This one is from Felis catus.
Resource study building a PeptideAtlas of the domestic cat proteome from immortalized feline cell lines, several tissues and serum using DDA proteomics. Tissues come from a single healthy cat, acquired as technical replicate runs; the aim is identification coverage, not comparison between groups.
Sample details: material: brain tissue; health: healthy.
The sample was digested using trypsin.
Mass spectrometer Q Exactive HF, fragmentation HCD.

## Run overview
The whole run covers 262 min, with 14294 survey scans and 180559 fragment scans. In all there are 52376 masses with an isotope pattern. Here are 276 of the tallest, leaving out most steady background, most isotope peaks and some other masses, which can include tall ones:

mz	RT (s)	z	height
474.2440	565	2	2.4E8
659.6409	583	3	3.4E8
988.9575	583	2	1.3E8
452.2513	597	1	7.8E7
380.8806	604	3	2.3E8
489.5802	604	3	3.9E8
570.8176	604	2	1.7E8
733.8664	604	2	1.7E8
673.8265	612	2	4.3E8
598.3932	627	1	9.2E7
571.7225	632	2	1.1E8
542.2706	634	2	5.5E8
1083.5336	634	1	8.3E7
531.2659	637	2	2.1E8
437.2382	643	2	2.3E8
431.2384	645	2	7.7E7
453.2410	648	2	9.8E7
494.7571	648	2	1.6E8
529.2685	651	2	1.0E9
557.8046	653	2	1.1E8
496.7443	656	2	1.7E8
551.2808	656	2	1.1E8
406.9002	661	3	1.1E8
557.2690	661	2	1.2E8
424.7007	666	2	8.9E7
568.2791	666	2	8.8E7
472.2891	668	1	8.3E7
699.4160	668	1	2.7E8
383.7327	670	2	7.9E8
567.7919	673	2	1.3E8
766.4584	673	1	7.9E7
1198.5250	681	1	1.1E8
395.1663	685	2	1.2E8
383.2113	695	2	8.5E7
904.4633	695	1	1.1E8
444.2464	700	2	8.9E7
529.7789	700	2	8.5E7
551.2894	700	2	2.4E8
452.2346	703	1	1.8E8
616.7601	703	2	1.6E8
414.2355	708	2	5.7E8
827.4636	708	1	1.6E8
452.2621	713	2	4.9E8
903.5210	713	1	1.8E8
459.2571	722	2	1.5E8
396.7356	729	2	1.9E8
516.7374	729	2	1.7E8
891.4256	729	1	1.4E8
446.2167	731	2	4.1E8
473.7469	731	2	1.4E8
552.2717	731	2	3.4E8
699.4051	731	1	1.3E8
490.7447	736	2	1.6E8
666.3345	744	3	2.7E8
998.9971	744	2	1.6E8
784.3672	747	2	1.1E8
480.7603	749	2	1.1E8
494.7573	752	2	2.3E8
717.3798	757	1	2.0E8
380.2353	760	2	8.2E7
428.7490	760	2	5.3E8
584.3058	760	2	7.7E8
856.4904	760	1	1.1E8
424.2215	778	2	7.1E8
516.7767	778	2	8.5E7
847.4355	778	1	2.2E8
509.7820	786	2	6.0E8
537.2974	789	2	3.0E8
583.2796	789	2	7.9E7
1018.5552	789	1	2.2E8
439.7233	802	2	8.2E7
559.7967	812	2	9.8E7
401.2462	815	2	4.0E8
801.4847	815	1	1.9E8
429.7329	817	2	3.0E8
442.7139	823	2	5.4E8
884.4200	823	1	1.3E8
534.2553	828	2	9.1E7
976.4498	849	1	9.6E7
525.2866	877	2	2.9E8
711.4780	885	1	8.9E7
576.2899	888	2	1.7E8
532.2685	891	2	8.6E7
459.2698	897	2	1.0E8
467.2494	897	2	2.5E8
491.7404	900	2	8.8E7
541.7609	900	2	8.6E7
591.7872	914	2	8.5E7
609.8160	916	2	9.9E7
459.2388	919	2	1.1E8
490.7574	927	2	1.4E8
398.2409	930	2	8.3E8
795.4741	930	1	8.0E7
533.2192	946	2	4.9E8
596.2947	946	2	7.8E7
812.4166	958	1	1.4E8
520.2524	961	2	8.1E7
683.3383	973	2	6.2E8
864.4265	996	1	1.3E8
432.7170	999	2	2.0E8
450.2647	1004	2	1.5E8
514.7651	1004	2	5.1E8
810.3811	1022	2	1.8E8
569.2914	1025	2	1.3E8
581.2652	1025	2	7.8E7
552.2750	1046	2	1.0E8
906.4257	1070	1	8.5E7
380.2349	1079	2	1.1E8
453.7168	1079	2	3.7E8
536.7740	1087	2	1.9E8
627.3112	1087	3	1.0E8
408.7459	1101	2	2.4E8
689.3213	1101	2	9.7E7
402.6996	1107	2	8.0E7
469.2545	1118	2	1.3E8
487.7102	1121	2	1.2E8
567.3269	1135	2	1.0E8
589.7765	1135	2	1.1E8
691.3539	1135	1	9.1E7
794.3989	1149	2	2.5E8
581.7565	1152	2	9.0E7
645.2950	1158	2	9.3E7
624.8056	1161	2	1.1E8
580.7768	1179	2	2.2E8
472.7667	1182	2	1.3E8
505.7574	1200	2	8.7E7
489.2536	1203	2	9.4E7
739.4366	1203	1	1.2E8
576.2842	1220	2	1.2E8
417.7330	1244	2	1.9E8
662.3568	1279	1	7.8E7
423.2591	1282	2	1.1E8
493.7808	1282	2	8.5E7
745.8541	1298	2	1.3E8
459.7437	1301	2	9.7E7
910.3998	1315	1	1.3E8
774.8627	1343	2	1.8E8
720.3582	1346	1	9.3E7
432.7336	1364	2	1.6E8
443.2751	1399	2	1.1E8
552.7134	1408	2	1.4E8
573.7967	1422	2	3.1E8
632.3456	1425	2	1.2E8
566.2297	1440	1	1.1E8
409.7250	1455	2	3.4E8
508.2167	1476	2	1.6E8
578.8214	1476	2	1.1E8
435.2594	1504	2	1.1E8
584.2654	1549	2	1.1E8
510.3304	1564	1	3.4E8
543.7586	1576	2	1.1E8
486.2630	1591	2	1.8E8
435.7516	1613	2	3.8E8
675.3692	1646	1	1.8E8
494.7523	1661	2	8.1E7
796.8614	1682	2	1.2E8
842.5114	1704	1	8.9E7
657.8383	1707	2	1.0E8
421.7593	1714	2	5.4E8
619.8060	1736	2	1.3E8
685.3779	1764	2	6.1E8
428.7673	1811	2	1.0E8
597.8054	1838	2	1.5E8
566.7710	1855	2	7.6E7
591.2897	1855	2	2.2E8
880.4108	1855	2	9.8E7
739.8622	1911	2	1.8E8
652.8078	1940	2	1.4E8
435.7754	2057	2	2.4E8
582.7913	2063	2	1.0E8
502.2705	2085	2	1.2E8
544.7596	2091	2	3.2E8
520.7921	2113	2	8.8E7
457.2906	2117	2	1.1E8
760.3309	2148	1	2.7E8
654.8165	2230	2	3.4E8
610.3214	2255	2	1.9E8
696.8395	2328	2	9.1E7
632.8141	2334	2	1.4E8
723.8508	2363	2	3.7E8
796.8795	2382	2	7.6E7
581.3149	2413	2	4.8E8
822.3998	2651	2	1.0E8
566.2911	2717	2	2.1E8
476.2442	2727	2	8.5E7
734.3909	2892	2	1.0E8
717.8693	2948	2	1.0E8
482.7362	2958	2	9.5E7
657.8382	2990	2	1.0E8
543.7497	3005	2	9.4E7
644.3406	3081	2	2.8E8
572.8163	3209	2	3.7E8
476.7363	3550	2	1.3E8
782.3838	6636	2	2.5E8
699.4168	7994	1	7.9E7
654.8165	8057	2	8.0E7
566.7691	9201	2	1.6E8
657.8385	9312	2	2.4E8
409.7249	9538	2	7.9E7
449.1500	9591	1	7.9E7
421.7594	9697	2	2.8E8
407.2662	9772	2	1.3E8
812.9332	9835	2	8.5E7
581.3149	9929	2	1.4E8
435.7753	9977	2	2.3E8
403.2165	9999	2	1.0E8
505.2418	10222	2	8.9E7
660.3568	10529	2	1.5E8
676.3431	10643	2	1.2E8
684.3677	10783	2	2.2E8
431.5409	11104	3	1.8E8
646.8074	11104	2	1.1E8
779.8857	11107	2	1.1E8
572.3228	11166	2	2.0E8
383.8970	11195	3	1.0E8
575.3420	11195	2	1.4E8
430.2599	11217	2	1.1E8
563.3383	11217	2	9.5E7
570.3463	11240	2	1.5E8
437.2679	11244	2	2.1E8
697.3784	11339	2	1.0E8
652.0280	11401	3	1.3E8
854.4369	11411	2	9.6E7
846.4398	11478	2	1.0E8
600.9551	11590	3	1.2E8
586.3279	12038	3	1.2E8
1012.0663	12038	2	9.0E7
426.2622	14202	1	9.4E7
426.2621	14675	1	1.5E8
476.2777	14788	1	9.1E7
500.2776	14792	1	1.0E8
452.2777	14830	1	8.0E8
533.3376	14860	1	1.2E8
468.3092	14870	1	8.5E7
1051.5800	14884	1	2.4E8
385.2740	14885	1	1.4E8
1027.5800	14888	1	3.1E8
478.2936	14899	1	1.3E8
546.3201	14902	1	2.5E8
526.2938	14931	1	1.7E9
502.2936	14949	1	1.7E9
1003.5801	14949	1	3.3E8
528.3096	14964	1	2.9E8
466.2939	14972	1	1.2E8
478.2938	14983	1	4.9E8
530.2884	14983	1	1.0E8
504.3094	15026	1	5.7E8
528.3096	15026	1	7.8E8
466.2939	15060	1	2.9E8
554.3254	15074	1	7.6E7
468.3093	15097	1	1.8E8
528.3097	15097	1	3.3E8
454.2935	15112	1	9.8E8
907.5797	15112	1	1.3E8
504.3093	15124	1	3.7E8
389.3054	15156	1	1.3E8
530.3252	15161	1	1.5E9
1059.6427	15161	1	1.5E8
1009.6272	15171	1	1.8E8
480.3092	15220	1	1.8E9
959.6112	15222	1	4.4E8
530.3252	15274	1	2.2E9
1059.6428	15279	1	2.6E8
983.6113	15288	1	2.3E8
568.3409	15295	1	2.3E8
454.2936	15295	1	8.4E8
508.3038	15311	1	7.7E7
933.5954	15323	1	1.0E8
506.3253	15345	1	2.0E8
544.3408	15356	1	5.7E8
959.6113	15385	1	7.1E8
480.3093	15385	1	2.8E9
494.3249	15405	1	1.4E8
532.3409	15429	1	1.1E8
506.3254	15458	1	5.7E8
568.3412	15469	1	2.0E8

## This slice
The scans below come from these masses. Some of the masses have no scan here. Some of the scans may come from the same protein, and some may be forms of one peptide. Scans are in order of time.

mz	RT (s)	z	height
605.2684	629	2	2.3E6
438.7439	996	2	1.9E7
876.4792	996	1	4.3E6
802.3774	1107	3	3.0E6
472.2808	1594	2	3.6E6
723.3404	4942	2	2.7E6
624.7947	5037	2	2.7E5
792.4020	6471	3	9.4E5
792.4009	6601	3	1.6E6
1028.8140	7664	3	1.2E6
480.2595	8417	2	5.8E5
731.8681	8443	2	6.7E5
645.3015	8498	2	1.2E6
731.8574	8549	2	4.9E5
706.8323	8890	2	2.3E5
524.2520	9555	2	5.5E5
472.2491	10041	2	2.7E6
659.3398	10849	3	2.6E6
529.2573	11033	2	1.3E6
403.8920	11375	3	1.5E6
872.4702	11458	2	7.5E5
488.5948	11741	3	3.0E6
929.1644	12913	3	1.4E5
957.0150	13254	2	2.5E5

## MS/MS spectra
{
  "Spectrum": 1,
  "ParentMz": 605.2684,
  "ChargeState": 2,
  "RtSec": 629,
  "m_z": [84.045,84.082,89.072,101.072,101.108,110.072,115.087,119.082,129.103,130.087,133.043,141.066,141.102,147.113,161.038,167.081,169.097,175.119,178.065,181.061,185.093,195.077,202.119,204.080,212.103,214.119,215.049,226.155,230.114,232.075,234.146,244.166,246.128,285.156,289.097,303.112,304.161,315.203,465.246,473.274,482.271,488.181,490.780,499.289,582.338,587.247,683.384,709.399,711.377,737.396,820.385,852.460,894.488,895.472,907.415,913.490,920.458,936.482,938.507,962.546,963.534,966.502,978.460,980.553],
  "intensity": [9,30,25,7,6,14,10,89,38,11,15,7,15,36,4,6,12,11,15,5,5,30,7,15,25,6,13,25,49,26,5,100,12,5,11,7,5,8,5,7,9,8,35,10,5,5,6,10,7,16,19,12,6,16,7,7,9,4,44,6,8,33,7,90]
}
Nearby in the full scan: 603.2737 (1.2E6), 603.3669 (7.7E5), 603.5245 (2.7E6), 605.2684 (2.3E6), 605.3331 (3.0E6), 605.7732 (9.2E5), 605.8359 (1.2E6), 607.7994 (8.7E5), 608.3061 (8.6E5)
Ranked matches:
* AC(+57.02)ASPTC(+57.02)EVSK: 90%
Source protein: Rho GTPase activating protein 21 (ARHGAP21, A0ABI7XV16)
Peaks accounted for:
147.113: y1
234.146: y2
820.385: y7
907.415: y8
978.460: y9
232.075: b2
303.112: b3
129.103: y1-H2O
130.087: y1-NH3
315.203: y3-H2O
204.080: a2
84.045: Imm-E-H2O
84.082: Imm-K-NH3
101.108: Imm-K
133.043: Imm-C(cam)
Probably mixed in: TQPVREPSAPK/2 at m/z 605.34, with b2 230.114, y2 244.166, y5 499.289, b5 582.338, b6 711.377, b9 966.502, y9 980.553

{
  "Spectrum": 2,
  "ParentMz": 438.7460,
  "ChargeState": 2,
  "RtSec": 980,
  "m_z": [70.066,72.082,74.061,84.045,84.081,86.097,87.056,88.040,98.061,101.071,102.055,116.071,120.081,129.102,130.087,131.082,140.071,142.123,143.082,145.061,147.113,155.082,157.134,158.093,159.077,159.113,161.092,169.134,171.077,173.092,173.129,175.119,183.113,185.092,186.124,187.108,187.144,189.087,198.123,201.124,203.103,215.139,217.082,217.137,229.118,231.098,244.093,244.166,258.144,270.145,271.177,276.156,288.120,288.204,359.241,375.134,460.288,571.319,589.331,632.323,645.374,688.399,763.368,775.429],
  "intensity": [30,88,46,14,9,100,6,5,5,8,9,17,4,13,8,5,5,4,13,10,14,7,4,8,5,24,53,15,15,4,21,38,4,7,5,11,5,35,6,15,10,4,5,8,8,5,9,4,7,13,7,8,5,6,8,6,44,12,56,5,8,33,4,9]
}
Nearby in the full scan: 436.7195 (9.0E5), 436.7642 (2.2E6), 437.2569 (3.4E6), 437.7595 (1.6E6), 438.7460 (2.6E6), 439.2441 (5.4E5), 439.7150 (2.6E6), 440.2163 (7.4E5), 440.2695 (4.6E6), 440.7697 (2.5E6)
Ranked matches:
* TSVETALR: 99%
Source protein: F-actin-capping protein subunit alpha-2 (CAPZA2, A0M8S9)
Peaks accounted for:
175.119: y1
288.204: y2
359.241: y3
460.288: y4
589.331: y5
688.399: y6
775.429: y7
189.087: b2
158.093: y1-NH3
271.177: y2-NH3
571.319: y5-H2O
171.077: b2-H2O
270.145: b3-H2O
74.061: a1
161.092: a2
155.082: internal-TA-H2O
159.113: internal-SV-CO
173.092: internal-TA
187.108: internal-SV
201.124: internal-VE-CO
203.103: internal-ET-CO
229.118: internal-VE
231.098: internal-ET
72.082: Imm-V
84.045: Imm-E-H2O
86.097: Imm-L/I
102.055: Imm-E

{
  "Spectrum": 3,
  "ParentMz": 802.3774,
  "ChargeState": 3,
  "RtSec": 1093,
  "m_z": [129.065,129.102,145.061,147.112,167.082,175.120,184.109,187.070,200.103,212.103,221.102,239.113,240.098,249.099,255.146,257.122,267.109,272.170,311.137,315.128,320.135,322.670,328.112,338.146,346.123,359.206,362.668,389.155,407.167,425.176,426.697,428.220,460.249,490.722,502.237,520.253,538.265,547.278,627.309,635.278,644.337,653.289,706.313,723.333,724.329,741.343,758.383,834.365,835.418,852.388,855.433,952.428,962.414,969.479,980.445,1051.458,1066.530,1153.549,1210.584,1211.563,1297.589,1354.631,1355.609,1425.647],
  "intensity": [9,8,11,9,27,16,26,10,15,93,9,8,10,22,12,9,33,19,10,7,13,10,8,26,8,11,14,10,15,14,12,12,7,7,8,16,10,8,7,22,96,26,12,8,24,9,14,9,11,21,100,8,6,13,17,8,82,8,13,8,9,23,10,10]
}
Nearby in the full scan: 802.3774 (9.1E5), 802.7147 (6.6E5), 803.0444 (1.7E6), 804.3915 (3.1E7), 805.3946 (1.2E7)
Ranked matches:
* EHASIDAQQAGSGSPNPNPSTSPR: 99%
Source protein: NAD-dependent protein deacetylase sirtuin-2 (SIRT2, A0ABI8A822)
Peaks accounted for:
175.120: y1
272.170: y2
359.206: y3
460.249: y4
547.278: y5
644.337: y6
322.670: y6²⁺
758.383: y7
855.433: y8
428.220: y8²⁺
969.479: y9
1066.530: y10
1153.549: y11
1210.584: y12
1297.589: y13
1354.631: y14
1425.647: y15
267.109: b2
338.146: b3
425.176: b4
538.265: b5
653.289: b6
724.329: b7
362.668: b7²⁺
852.388: b8
426.697: b8²⁺
980.445: b9
490.722: b9²⁺
255.146: y2-NH3
627.309: y6-NH3
741.343: y7-NH3
249.099: b2-H2O
320.135: b3-H2O
407.167: b4-H2O
520.253: b5-H2O
635.278: b6-H2O
706.313: b7-H2O
834.365: b8-H2O
962.414: b9-H2O
239.113: a2
129.065: internal-AG
145.061: internal-GS
184.109: internal-PN-CO
187.070: internal-DA
200.103: internal-AQ
212.103: internal-PN
257.122: internal-QQ
315.128: internal-DAQ

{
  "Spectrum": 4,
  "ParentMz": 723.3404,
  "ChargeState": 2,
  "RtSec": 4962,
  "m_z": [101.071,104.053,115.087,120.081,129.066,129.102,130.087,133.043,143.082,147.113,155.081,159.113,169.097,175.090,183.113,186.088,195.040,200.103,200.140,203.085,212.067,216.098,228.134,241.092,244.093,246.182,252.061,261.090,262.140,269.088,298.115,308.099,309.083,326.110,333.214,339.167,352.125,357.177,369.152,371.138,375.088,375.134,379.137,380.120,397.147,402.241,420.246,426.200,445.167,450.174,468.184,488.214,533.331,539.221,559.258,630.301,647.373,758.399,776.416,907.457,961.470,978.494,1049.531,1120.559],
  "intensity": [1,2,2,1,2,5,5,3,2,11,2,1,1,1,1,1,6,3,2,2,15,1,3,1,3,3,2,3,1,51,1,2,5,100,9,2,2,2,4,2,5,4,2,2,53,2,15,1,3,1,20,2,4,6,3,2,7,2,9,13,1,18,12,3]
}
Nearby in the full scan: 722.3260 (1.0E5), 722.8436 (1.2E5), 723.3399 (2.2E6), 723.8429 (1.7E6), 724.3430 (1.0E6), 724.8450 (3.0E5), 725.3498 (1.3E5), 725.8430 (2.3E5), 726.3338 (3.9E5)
Ranked matches:
* N(-17.03)NGGAAAMENLSSVK: 35%
* NN(-17.03)GGAAAMENLSSVK: 35%
Source protein: Phosphoserine aminotransferase (PSAT1, A0ABI7Y154), if the peptide is right
Peaks accounted for, assuming the first:
147.113: y1
246.182: y2
333.214: y3
420.246: y4
533.331: y5
647.373: y6
776.416: y7
907.457: y8
978.494: y9
1049.531: y10
1120.559: y11
212.067: b2
269.088: b3
326.110: b4
397.147: b5
468.184: b6
539.221: b7
129.102: y1-H2O
130.087: y1-NH3
758.399: y7-H2O
961.470: y9-NH3
195.040: b2-NH3
252.061: b3-NH3
308.099: b4-H2O
309.083: b4-NH3
379.137: b5-H2O
380.120: b5-NH3
450.174: b6-H2O
241.092: a3
298.115: a4
369.152: a5
101.071: internal-GA-CO
115.087: internal-AA-CO
129.066: internal-GA
143.082: internal-AA
175.090: internal-AM-CO
186.088: internal-GGA
200.103: internal-GAA
200.140: internal-NL-CO
203.085: internal-AM
216.098: internal-EN-CO
228.134: internal-NL
244.093: internal-EN
261.090: internal-ME
339.167: internal-ENL-H2O
357.177: internal-ENL
375.134: internal-MEN
488.214: internal-MENL
104.053: Imm-M

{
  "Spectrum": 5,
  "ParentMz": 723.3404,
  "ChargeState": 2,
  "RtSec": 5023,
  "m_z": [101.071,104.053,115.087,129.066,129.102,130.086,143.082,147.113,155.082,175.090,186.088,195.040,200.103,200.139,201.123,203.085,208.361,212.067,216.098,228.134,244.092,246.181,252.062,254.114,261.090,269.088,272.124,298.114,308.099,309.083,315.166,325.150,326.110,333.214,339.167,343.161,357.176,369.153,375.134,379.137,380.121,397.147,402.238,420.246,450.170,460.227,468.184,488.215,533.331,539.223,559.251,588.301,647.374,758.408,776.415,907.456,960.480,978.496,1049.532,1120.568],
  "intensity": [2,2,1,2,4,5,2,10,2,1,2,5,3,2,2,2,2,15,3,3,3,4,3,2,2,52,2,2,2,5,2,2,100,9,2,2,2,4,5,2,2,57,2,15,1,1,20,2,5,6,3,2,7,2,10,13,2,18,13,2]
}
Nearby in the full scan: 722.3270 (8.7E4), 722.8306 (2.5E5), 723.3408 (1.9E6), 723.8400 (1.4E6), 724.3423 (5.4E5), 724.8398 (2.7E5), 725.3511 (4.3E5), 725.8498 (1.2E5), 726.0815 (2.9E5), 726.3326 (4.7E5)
Ranked matches:
* N(-17.03)NGGAAAMENLSSVK: 35%
* NN(-17.03)GGAAAMENLSSVK: 35%
Source protein: Phosphoserine aminotransferase (PSAT1, A0ABI7Y154), if the peptide is right
Peaks accounted for, assuming the first:
147.113: y1
246.181: y2
333.214: y3
420.246: y4
533.331: y5
647.374: y6
776.415: y7
907.456: y8
978.496: y9
1049.532: y10
1120.568: y11
212.067: b2
269.088: b3
326.110: b4
397.147: b5
468.184: b6
539.223: b7
129.102: y1-H2O
130.086: y1-NH3
402.238: y4-H2O
758.408: y7-H2O
960.480: y9-H2O
195.040: b2-NH3
252.062: b3-NH3
308.099: b4-H2O
309.083: b4-NH3
379.137: b5-H2O
380.121: b5-NH3
450.170: b6-H2O
298.114: a4
369.153: a5
101.071: internal-GA-CO
115.087: internal-AA-CO
129.066: internal-GA
143.082: internal-AA
175.090: internal-AM-CO
186.088: internal-GGA
200.103: internal-GAA
200.139: internal-NL-CO
201.123: internal-LS
203.085: internal-AM
216.098: internal-EN-CO
228.134: internal-NL
244.092: internal-EN
261.090: internal-ME
315.166: internal-NLS
339.167: internal-ENL-H2O
357.176: internal-ENL
375.134: internal-MEN
488.215: internal-MENL
104.053: Imm-M

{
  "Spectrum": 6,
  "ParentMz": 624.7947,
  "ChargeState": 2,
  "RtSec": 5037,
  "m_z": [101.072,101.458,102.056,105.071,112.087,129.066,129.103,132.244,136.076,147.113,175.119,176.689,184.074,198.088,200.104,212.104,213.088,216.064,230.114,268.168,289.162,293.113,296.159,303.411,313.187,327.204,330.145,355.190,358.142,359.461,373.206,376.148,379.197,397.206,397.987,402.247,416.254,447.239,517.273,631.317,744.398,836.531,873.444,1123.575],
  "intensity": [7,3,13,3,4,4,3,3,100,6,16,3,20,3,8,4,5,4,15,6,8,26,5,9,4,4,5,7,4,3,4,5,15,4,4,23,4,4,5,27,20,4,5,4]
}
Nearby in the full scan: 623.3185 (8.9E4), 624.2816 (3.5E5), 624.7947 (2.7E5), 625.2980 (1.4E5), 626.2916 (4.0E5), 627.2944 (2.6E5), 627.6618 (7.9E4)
Ranked matches:
* (-17.03)-QTYELNDLNR: 99%
Source protein: Phosphatidic acid phosphatase type 2/haloperoxidase domain-containing protein (PLPPR4, A0ABI7YLY8)
Peaks accounted for:
175.119: y1
289.162: y2
402.247: y3
517.273: y4
631.317: y5
744.398: y6
873.444: y7
213.088: b2
376.148: b3
358.142: b3-H2O
293.113: internal-YE
101.072: Imm-Q
102.056: Imm-E
112.087: Imm-R-NH3
136.076: Imm-Y

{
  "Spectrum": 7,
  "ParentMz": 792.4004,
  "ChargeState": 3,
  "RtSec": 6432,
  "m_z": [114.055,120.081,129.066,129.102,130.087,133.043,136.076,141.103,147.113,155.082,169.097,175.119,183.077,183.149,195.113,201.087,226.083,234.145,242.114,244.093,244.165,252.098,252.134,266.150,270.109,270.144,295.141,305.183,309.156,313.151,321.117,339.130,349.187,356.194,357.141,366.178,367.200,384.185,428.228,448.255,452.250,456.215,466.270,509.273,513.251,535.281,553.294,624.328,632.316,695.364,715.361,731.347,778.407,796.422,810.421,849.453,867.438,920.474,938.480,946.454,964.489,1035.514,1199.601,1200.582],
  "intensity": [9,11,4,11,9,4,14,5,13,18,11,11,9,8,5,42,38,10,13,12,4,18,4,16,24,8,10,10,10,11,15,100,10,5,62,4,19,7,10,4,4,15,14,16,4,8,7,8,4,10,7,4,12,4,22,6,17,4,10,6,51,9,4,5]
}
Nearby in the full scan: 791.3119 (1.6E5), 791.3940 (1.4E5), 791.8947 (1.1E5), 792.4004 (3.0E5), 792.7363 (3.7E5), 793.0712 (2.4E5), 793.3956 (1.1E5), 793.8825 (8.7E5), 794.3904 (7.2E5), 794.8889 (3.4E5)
Ranked matches:
* (+42.01)-ASSSVPPATVSAATAAPGPGFGFASK: 90%
Source protein: Phosphatidylinositol 5-phosphate 4-kinase type-2 gamma (PIP4K2C, A0ABI7Z5Z7)
Peaks accounted for:
147.113: y1
234.145: y2
305.183: y3
452.250: y4
509.273: y5
810.421: y8
867.438: y9
964.489: y10
114.055: b1
201.087: b2
129.102: y1-H2O
130.087: y1-NH3
183.077: b2-H2O
270.109: b3-H2O
357.141: b4-H2O
456.215: b5-H2O
252.134: internal-PGP
266.150: internal-PPA
270.144: internal-PAT
309.156: internal-PGPG
367.200: internal-PPAT
466.270: internal-PPATV
120.081: Imm-F

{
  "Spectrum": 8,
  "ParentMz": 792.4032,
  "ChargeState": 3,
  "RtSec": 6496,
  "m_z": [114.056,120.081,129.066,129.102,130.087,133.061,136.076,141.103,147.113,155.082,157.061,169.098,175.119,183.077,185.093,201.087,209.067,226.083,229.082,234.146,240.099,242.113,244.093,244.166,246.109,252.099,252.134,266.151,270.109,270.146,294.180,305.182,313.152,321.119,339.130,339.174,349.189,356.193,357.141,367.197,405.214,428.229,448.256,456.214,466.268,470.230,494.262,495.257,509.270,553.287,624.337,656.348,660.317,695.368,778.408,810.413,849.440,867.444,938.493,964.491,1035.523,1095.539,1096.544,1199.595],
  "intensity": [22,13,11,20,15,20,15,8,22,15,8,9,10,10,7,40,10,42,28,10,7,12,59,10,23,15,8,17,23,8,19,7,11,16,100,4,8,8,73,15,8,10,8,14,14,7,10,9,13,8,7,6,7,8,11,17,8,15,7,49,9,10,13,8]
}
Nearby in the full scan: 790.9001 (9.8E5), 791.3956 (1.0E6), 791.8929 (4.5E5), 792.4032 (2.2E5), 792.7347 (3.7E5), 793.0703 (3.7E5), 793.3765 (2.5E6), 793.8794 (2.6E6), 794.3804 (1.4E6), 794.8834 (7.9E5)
Same precursor as scan 7. The peaks in common include scan 7's b2, y1, y2, y3, y5, y8, y9 and y10.
Ranked matches:
* (+42.01)-ASSSVPPATVSAATAAPGPGFGFASK: 90%
Source protein: Phosphatidylinositol 5-phosphate 4-kinase type-2 gamma (PIP4K2C, A0ABI7Z5Z7)
Peaks accounted for:
147.113: y1
234.146: y2
305.182: y3
509.270: y5
656.348: y6
810.413: y8
867.444: y9
964.491: y10
1035.523: y11
114.056: b1
201.087: b2
129.102: y1-H2O
130.087: y1-NH3
849.440: y9-H2O
183.077: b2-H2O
270.109: b3-H2O
357.141: b4-H2O
456.214: b5-H2O
252.134: internal-PGP
266.151: internal-PPA
270.146: internal-PAT
294.180: internal-VPP
367.197: internal-PPAT
466.268: internal-PPATV
120.081: Imm-F

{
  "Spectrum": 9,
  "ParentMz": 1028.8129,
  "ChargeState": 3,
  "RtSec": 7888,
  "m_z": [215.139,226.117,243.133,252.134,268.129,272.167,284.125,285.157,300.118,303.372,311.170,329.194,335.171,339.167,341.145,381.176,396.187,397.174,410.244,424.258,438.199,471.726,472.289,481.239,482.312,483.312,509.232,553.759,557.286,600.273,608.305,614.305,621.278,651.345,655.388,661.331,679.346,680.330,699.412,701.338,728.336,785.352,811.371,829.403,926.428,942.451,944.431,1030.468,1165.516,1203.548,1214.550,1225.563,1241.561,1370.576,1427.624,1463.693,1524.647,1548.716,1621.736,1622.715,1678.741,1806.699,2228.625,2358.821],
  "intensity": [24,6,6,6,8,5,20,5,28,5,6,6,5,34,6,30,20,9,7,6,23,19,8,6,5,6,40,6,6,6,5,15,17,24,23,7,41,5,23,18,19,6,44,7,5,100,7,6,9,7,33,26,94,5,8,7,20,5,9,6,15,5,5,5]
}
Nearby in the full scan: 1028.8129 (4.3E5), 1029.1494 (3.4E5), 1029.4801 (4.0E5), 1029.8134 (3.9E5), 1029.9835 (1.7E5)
Ranked matches:
* GLP(+15.99)GPP(+15.99)GAP(+15.99)GPQGFQGPPGEP(+15.99)GEP(+15.99)GASGPMGPR: 35%
Source protein: Collagen type I alpha 1 chain (COL1A1, A0ABI7YWL3), if the peptide is right
Peaks accounted for:
272.167: y2
329.194: y3
557.286: y5
614.305: y6
701.338: y7
829.403: y9
942.451: y10
471.726: y10²⁺
1241.561: y13
621.278: y13²⁺
1370.576: y14
1427.624: y15
1524.647: y16
1621.736: y17
811.371: y17²⁺
1678.741: y18
1203.548: y25²⁺
608.305: b7
679.346: b8
1463.693: b16
661.331: b8-H2O
651.345: a8
226.117: internal-PQ
252.134: internal-GPP
268.129: internal-P(+15.99)GP
284.125: internal-PGE
300.118: internal-GEP(+15.99)
339.167: internal-PP(+15.99)GA
381.176: internal-P(+15.99)GPP(+15.99)
396.187: internal-P(+15.99)GPQ
397.174: internal-PGEP(+15.99)
438.199: internal-P(+15.99)GPP(+15.99)G

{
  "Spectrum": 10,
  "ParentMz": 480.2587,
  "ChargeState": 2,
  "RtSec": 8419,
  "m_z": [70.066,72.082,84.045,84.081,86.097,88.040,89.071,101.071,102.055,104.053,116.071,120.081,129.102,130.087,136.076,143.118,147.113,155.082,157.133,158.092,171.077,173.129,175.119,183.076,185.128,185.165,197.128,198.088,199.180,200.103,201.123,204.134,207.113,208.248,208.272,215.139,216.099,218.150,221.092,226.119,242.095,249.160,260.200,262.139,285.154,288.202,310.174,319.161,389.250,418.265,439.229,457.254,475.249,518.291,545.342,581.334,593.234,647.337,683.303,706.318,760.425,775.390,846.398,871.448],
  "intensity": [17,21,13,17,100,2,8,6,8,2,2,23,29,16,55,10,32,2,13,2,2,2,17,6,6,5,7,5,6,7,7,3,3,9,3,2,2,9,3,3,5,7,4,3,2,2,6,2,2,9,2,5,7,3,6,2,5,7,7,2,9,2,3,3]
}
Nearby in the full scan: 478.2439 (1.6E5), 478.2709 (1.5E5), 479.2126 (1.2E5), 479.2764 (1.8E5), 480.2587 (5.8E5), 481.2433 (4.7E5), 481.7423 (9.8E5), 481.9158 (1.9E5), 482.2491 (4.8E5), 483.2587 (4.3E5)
Ranked matches:
* AQLENEKK: 35%
* AQIEETLR: 30%
Peaks accounted for, assuming the first:
147.113: y1
518.291: y4
647.337: y5
760.425: y6
200.103: b2
129.102: y1-H2O
130.087: y1-NH3
871.448: y7-NH3
183.076: b2-NH3
84.045: Imm-E-H2O
84.081: Imm-K-NH3
86.097: Imm-L/I
101.071: Imm-Q
102.055: Imm-E

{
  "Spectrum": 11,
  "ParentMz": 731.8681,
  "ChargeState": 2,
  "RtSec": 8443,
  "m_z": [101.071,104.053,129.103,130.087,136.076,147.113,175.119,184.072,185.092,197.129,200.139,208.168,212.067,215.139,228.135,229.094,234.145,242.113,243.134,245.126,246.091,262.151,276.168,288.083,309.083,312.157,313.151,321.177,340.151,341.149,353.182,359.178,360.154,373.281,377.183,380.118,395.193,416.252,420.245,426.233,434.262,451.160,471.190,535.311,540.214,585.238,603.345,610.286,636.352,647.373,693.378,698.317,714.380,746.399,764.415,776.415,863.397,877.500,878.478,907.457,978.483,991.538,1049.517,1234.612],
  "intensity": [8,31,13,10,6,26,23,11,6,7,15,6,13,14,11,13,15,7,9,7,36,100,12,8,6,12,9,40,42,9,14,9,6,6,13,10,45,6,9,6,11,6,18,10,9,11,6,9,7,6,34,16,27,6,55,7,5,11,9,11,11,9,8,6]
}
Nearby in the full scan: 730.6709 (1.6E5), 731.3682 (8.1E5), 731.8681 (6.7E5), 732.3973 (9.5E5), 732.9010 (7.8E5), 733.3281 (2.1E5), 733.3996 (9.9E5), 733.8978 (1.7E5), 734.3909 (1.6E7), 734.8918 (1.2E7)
Ranked matches:
* NNGGAAAMENLSSVK: 90%
Source protein: Phosphoserine aminotransferase (PSAT1, A0ABI7Y154)
Peaks accounted for:
147.113: y1
420.245: y4
647.373: y6
776.415: y7
907.457: y8
1234.612: y13
229.094: b2
129.103: y1-H2O
130.087: y1-NH3
212.067: b2-NH3
104.053: Imm-M

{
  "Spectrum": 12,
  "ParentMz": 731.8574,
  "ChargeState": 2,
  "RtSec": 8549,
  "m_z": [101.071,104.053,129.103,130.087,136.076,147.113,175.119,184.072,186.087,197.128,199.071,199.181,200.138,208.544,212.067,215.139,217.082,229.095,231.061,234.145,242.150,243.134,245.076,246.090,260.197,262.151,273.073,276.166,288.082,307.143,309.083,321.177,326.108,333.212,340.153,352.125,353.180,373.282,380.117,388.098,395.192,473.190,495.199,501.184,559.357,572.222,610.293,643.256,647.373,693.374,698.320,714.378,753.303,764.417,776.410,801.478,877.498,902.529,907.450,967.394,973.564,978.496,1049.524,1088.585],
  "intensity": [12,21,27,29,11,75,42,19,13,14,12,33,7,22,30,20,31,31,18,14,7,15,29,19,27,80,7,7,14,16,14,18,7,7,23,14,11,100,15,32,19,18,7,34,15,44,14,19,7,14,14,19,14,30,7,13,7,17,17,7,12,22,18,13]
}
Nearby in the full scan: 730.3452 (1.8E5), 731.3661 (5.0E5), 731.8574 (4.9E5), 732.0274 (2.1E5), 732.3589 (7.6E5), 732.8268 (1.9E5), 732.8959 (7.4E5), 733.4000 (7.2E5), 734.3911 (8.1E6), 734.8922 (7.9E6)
Same precursor as scan 11, but 2 min later. Recurring here: scan 11's b2, y1, y6, y7 and y8.
Ranked matches:
* NNGGAAAMENLSSVK: 99%
Source protein: Phosphoserine aminotransferase (PSAT1, A0ABI7Y154)
Peaks accounted for:
147.113: y1
333.212: y3
647.373: y6
776.410: y7
907.450: y8
978.496: y9
1049.524: y10
229.095: b2
129.103: y1-H2O
130.087: y1-NH3
212.067: b2-NH3
326.108: b4-NH3
186.087: internal-GGA
104.053: Imm-M

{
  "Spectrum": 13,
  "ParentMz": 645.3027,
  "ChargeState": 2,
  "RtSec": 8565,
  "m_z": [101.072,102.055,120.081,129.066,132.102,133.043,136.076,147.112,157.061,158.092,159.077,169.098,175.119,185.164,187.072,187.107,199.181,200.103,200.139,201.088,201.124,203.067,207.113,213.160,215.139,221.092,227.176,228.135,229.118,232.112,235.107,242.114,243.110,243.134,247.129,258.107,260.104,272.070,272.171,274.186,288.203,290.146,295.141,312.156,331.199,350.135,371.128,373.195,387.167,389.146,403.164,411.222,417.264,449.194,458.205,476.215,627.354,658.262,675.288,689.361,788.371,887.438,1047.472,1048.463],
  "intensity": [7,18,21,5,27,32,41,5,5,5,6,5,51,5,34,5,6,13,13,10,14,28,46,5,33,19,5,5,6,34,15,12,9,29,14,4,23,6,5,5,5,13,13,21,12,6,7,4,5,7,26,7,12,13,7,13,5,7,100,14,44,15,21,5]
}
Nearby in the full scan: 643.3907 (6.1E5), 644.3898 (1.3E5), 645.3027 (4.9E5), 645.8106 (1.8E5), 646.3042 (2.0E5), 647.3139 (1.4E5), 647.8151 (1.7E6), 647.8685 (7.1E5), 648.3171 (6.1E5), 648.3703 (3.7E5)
Ranked matches:
* IEC(+57.02)VLPENC(+57.02)R: 99%
Source protein: Regucalcin (RGN, A0ABI7W8U4)
Peaks accounted for:
175.119: y1
449.194: y3
675.288: y5
788.371: y6
887.438: y7
1047.472: y8
243.134: b2
403.164: b3
158.092: y1-NH3
658.262: y5-NH3
215.139: a2
102.055: Imm-E
133.043: Imm-C(cam)

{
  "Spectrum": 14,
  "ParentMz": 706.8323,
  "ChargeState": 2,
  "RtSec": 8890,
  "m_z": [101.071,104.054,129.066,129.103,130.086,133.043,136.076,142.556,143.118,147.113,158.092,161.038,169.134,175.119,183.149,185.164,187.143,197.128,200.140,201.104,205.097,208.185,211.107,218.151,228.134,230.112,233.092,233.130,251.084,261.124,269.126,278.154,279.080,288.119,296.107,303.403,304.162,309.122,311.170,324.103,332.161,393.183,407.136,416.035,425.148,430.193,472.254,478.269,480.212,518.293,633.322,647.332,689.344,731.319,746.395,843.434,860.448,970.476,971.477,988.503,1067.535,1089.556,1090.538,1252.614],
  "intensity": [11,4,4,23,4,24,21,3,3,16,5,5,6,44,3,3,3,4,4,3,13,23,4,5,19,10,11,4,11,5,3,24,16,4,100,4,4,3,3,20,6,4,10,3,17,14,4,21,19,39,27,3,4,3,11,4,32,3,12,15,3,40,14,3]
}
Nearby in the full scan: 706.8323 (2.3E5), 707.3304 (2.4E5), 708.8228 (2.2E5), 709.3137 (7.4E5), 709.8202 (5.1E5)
Ranked matches:
* C(+57.02)YTQNIDTLER: 99%
Source protein: NAD-dependent protein deacetylase sirtuin-2 (SIRT2, A0ABI8A822)
Peaks accounted for:
175.119: y1
304.162: y2
518.293: y4
633.322: y5
746.395: y6
860.448: y7
988.503: y8
1089.556: y9
1252.614: y10
324.103: b2
425.148: b3
158.092: y1-NH3
971.477: y8-NH3
407.136: b3-H2O
133.043: a1
296.107: a2
200.140: internal-NI-CO
228.134: internal-NI
230.112: internal-TQ
101.071: Imm-Q
136.076: Imm-Y

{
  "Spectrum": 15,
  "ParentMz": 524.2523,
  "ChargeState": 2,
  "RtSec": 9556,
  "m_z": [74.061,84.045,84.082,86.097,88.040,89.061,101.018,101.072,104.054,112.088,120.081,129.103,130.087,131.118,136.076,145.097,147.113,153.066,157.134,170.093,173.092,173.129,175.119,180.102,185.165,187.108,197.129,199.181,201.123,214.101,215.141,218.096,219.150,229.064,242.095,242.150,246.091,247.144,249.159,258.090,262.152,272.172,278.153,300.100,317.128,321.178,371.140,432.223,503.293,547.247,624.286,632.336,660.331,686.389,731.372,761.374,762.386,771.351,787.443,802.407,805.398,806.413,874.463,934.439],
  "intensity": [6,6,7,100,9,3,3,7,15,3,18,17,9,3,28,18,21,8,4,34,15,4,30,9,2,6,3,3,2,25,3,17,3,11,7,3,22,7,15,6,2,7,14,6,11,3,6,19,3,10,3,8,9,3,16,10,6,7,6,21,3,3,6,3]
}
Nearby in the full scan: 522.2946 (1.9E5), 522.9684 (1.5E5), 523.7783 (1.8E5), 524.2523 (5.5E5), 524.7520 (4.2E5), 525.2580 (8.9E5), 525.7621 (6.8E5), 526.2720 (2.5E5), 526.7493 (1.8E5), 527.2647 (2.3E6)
Ranked matches:
* NMAALDAADR: 99%
Source protein: CDP-diacylglycerol--inositol 3-phosphatidyltransferase (CDIPT, A0ABI7ZMY1)
Peaks accounted for:
175.119: y1
432.223: y4
547.247: y5
660.331: y6
731.372: y7
802.407: y8
246.091: b2
317.128: b3
229.064: b2-NH3
300.100: b3-NH3
371.140: b4-NH3
218.096: a2
86.097: Imm-L/I
88.040: Imm-D
104.054: Imm-M
112.088: Imm-R-NH3

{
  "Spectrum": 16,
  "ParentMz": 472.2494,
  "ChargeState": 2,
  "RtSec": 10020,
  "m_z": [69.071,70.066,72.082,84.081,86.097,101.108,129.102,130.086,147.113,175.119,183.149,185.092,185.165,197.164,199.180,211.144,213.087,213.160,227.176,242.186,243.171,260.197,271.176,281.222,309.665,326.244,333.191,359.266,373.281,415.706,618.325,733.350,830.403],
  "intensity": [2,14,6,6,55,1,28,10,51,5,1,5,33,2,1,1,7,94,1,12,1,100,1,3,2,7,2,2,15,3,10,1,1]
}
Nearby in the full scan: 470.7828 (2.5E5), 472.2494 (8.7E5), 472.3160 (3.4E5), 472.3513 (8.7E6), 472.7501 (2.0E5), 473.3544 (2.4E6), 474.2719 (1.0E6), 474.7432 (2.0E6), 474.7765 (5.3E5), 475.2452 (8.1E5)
Ranked matches:
* IPDPSTWK: 99%
Source protein: Phosphoserine aminotransferase (PSAT1, A0ABI7Y154)
Peaks accounted for:
147.113: y1
333.191: y2
618.325: y5
309.665: y5²⁺
733.350: y6
830.403: y7
415.706: y7²⁺
211.144: b2
129.102: y1-H2O
130.086: y1-NH3
183.149: a2
70.066: Imm-P
84.081: Imm-K-NH3
86.097: Imm-L/I
101.108: Imm-K

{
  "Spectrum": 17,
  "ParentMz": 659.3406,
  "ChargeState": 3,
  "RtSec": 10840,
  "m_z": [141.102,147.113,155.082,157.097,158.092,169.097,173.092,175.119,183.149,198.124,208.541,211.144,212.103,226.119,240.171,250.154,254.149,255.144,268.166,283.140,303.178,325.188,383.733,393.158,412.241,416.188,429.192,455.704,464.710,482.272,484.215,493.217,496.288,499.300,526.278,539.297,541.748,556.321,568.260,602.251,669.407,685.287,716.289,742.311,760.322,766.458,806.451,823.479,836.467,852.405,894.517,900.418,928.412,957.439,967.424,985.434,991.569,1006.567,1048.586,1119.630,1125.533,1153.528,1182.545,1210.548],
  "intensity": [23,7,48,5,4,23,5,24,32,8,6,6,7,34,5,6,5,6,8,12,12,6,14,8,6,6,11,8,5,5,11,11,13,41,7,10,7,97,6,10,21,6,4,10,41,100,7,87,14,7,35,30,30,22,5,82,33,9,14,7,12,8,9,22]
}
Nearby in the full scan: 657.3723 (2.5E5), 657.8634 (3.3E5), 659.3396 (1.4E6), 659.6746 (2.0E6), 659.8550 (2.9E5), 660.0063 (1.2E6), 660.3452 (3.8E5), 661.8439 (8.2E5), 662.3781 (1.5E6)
Ranked matches:
* SGDRGETGPAGPAGPIGPVGAR: 99%
Source protein: Collagen type I alpha 1 chain (COL1A1, A0ABI7YWL3)
Peaks accounted for:
175.119: y1
303.178: y3
499.300: y5
250.154: y5²⁺
556.321: y6
669.407: y7
766.458: y8
383.733: y8²⁺
823.479: y9
412.241: y9²⁺
894.517: y10
991.569: y11
496.288: y11²⁺
1048.586: y12
1119.630: y13
416.188: b4
602.251: b6
760.322: b8
429.192: b9²⁺
928.412: b10
464.710: b10²⁺
985.434: b11
493.217: b11²⁺
541.748: b12²⁺
1153.528: b13
1210.548: b14
158.092: y1-NH3
482.272: y5-NH3
539.297: y6-NH3
806.451: y9-NH3
685.287: b7-H2O
742.311: b8-H2O
455.704: b10-H2O²⁺
967.424: b11-H2O
484.215: b11-H2O²⁺
568.260: b13-H2O²⁺
900.418: a10
957.439: a11
1125.533: a13
1182.545: a14
141.102: internal-PA-CO
155.082: internal-GP
157.097: internal-VG
169.097: internal-PA
183.149: internal-PI-CO
211.144: internal-PI
226.119: internal-GPA
254.149: internal-GPV
268.166: internal-GPI
283.140: internal-GPAG
325.188: internal-GPIG

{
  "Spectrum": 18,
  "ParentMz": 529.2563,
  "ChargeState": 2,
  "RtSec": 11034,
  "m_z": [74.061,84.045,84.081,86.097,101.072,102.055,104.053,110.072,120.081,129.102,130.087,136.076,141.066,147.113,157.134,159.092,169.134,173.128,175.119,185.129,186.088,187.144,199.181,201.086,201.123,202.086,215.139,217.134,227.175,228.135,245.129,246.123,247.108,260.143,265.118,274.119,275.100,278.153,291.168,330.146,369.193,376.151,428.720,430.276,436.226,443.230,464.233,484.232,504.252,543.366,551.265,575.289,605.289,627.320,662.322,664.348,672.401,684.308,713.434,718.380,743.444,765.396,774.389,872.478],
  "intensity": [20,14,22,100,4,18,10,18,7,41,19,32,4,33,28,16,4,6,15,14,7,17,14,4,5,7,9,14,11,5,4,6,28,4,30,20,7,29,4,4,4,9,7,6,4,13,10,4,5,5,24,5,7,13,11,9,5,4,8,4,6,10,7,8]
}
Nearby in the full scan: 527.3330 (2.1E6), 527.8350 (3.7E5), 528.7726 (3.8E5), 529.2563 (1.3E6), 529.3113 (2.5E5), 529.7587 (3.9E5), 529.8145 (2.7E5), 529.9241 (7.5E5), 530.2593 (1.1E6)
Ranked matches:
* EYTLSWMK: 99%
Source protein: NAD-dependent protein deacetylase sirtuin-2 (SIRT2, A0ABI8A822)
Peaks accounted for:
147.113: y1
278.153: y2
464.233: y3
551.265: y4
664.348: y5
765.396: y6
129.102: y1-H2O
130.087: y1-NH3
260.143: y2-H2O
275.100: b2-H2O
376.151: b3-H2O
102.055: a1
265.118: a2
173.128: internal-LS-CO
187.144: internal-TL-CO
201.123: internal-LS
215.139: internal-TL
246.123: internal-SW-CO
274.119: internal-SW
74.061: Imm-T
84.045: Imm-E-H2O
84.081: Imm-K-NH3
86.097: Imm-L/I
104.053: Imm-M
136.076: Imm-Y
159.092: Imm-W
Probably mixed in: ALEAELAALR/2 at m/z 528.81, with y1 175.119, b2 185.129, y4 430.276, y6 672.401, y7 743.444, y8 872.478

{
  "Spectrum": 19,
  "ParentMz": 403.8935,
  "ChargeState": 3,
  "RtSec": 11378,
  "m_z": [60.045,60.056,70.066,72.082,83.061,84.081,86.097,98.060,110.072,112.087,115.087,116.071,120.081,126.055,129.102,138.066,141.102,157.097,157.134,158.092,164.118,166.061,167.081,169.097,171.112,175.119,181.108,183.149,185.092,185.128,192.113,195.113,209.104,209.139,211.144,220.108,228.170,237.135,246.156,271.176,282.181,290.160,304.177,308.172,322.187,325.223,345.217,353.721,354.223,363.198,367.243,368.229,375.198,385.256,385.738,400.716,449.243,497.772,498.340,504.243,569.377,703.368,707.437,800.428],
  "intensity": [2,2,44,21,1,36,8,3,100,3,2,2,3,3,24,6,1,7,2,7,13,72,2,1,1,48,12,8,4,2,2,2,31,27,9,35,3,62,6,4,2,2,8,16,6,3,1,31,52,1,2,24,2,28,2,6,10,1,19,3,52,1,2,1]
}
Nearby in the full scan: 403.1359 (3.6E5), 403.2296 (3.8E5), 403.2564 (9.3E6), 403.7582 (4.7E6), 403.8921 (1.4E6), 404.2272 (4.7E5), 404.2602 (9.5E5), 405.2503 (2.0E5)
Ranked matches:
* KSPPPAKEEAR: 99%
Source protein: NAD-dependent protein deacetylase sirtuin-2 (SIRT2, A0ABI8A822)
Peaks accounted for:
175.119: y1
246.156: y2
375.198: y3
504.243: y4
703.368: y6
800.428: y7
400.716: y7²⁺
449.243: y8²⁺
497.772: y9²⁺
157.097: b3²⁺
353.721: b7²⁺
158.092: y1-NH3
60.045: Imm-S
70.066: Imm-P
84.081: Imm-K-NH3
112.087: Imm-R-NH3
Probably mixed in: VHAIPLR/2 at m/z 403.26, with b2 237.135, b3 308.172, y3 385.256, y4 498.340, y5 569.377

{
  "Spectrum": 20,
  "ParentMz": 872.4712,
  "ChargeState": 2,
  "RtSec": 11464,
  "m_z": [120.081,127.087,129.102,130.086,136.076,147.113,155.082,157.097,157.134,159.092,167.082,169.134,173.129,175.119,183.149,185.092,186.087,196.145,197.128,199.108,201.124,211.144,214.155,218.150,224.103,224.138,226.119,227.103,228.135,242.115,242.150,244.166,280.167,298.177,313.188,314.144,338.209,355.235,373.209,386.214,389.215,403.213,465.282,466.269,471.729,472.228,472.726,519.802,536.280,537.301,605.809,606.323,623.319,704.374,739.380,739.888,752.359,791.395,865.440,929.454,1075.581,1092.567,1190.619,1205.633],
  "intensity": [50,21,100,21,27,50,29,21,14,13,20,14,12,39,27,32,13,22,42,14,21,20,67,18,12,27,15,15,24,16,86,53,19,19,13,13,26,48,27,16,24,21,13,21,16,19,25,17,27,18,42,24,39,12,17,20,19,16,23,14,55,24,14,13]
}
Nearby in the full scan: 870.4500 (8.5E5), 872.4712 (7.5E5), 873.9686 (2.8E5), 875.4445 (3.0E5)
Ranked matches:
* GPSPSLLSTISLDTMPK: 90%
Source protein: non-specific serine/threonine protein kinase (MAST3, A0ABI8ADP0)
Peaks accounted for:
147.113: y1
244.166: y2
704.374: y6
791.395: y7
1092.567: y10
1205.633: y11
155.082: b2
242.115: b3
129.102: y1-H2O
130.086: y1-NH3
224.103: b3-H2O
127.087: a2
Probably mixed in: QLLQANPILESFGNAK/2 at m/z 871.98, with y2 218.150, b2 242.150, b3 355.235, y4 389.215, y5 536.280, y6 623.319, y7 752.359, y8 865.440, y10 1075.581

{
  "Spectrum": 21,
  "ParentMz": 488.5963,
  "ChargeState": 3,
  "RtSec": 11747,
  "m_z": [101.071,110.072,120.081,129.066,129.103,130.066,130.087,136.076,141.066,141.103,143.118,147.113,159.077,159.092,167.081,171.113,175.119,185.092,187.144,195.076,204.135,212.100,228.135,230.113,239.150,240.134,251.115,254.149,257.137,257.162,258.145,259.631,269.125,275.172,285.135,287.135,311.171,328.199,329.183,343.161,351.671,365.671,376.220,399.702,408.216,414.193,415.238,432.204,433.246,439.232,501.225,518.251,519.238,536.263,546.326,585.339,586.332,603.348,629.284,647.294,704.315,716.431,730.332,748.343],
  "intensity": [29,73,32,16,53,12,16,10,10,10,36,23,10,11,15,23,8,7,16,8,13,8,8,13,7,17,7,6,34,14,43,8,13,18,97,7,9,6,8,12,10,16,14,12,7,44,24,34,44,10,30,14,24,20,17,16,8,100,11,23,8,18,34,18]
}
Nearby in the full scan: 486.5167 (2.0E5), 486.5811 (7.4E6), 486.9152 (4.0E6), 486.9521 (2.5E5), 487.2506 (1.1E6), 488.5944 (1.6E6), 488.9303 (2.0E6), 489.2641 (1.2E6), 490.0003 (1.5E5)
Ranked matches:
* HFFSQTLGLGTQK: 99%
Source protein: NAD-dependent protein deacetylase sirtuin-2 (SIRT2, A0ABI8A822)
Peaks accounted for:
147.113: y1
275.172: y2
376.220: y3
433.246: y4
546.326: y5
603.348: y6
716.431: y7
285.135: b2
432.204: b3
519.238: b4
647.294: b5
748.343: b6
129.103: y1-H2O
130.087: y1-NH3
257.162: y2-H2O
258.145: y2-NH3
585.339: y6-H2O
414.193: b3-H2O
501.225: b4-H2O
251.115: b4-H2O²⁺
629.284: b5-H2O
730.332: b6-H2O
365.671: b6-H2O²⁺
536.263: b10-NH3²⁺
141.066: internal-GT-H2O
143.118: internal-LG-CO
159.077: internal-GT
171.113: internal-LG
228.135: internal-GLG
230.113: internal-QT
269.125: internal-GTQ-H2O
287.135: internal-GTQ
329.183: internal-GLGT
101.071: Imm-Q
110.072: Imm-H
120.081: Imm-F

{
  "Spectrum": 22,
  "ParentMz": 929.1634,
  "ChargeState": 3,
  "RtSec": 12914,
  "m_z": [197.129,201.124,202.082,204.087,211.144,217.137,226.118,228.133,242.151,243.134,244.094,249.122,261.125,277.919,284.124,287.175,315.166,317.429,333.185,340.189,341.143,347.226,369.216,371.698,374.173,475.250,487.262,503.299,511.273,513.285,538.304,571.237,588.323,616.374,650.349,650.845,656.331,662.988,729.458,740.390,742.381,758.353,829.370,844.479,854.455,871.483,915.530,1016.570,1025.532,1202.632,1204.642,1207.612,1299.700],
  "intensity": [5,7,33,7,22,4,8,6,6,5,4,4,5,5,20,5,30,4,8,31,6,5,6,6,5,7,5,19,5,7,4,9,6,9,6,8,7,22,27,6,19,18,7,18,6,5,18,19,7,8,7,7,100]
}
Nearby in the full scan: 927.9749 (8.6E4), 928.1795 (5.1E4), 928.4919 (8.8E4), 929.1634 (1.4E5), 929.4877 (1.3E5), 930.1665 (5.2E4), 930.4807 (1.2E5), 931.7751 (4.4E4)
Ranked matches:
* SNLVGMGVIPLEYLPGETADILGLTGR: 90%
Source protein: Iron-responsive element-binding protein 1 (ACO1, A0ABI7X6T6)
Peaks accounted for:
333.185: y3
503.299: y5
616.374: y6
729.458: y7
844.479: y8
915.530: y9
1016.570: y10
1202.632: y12
1299.700: y13
650.349: y13²⁺
202.082: b2
315.166: b3
871.483: b9
740.390: b8-H2O
854.455: b9-NH3
287.175: a3
211.144: internal-IP
228.133: internal-NL
243.134: internal-LE
284.124: internal-PGE
340.189: internal-PLE
571.237: internal-PGETAD
650.845: y13²⁺ 13C

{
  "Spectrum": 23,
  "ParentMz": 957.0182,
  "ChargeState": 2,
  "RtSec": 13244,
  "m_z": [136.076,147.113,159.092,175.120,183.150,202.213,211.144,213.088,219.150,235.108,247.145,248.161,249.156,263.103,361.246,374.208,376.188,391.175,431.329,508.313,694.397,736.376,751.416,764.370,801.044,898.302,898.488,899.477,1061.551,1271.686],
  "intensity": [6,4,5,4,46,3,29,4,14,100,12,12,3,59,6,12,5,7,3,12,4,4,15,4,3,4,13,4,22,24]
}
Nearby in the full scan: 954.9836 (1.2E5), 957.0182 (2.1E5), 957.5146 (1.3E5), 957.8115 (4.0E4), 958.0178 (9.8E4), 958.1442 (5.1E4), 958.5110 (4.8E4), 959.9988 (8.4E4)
Ranked matches: unassigned

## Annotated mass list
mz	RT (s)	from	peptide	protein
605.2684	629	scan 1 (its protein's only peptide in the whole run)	AC(+57.02)ASPTC(+57.02)EVSK	ARHGAP21 (rests on one peptide)
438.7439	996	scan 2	TSVETALR	CAPZA2
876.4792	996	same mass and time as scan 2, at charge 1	TSVETALR	CAPZA2
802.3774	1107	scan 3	EHASIDAQQAGSGSPNPNPSTSPR	SIRT2
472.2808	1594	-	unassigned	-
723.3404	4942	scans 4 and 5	N(-17.03)NGGAAAMENLSSVK (only a guess)	PSAT1, if the peptide is right
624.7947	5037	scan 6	(-17.03)-QTYELNDLNR	PLPPR4
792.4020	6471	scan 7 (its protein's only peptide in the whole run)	(+42.01)-ASSSVPPATVSAATAAPGPGFGFASK	PIP4K2C (rests on one peptide)
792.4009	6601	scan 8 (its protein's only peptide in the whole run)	(+42.01)-ASSSVPPATVSAATAAPGPGFGFASK	PIP4K2C (rests on one peptide)
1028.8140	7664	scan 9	GLP(+15.99)GPP(+15.99)GAP(+15.99)GPQGFQGPPGEP(+15.99)GEP(+15.99)GASGPMGPR (only a guess)	COL1A1, if the peptide is right
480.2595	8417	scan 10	AQLENEKK (only a guess)	-
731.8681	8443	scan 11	NNGGAAAMENLSSVK	PSAT1
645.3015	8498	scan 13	IEC(+57.02)VLPENC(+57.02)R	RGN
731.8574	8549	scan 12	NNGGAAAMENLSSVK	PSAT1
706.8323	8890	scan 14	C(+57.02)YTQNIDTLER	SIRT2
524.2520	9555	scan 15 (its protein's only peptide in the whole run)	NMAALDAADR	CDIPT (rests on one peptide)
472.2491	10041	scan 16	IPDPSTWK	PSAT1
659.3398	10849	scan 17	SGDRGETGPAGPAGPIGPVGAR	COL1A1
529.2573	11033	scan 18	EYTLSWMK	SIRT2
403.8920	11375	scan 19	KSPPPAKEEAR	SIRT2
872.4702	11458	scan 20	GPSPSLLSTISLDTMPK	MAST3
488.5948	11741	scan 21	HFFSQTLGLGTQK	SIRT2
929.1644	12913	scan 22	SNLVGMGVIPLEYLPGETADILGLTGR	ACO1
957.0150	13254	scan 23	unassigned	-

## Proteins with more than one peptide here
- Scans 3, 14, 18, 19 and 21: 5 peptides of NAD-dependent protein deacetylase sirtuin-2 (SIRT2, A0ABI8A822). These scans cover residues 43-55, 164-174, 203-210 and 373-407 of its 415 residues.
- Scans 11, 12 and 16: 2 peptides of Phosphoserine aminotransferase (PSAT1, A0ABI7Y154). These scans cover residues 134-141 and 260-274 of its 370 residues. Scans 4 and 5 may belong here too.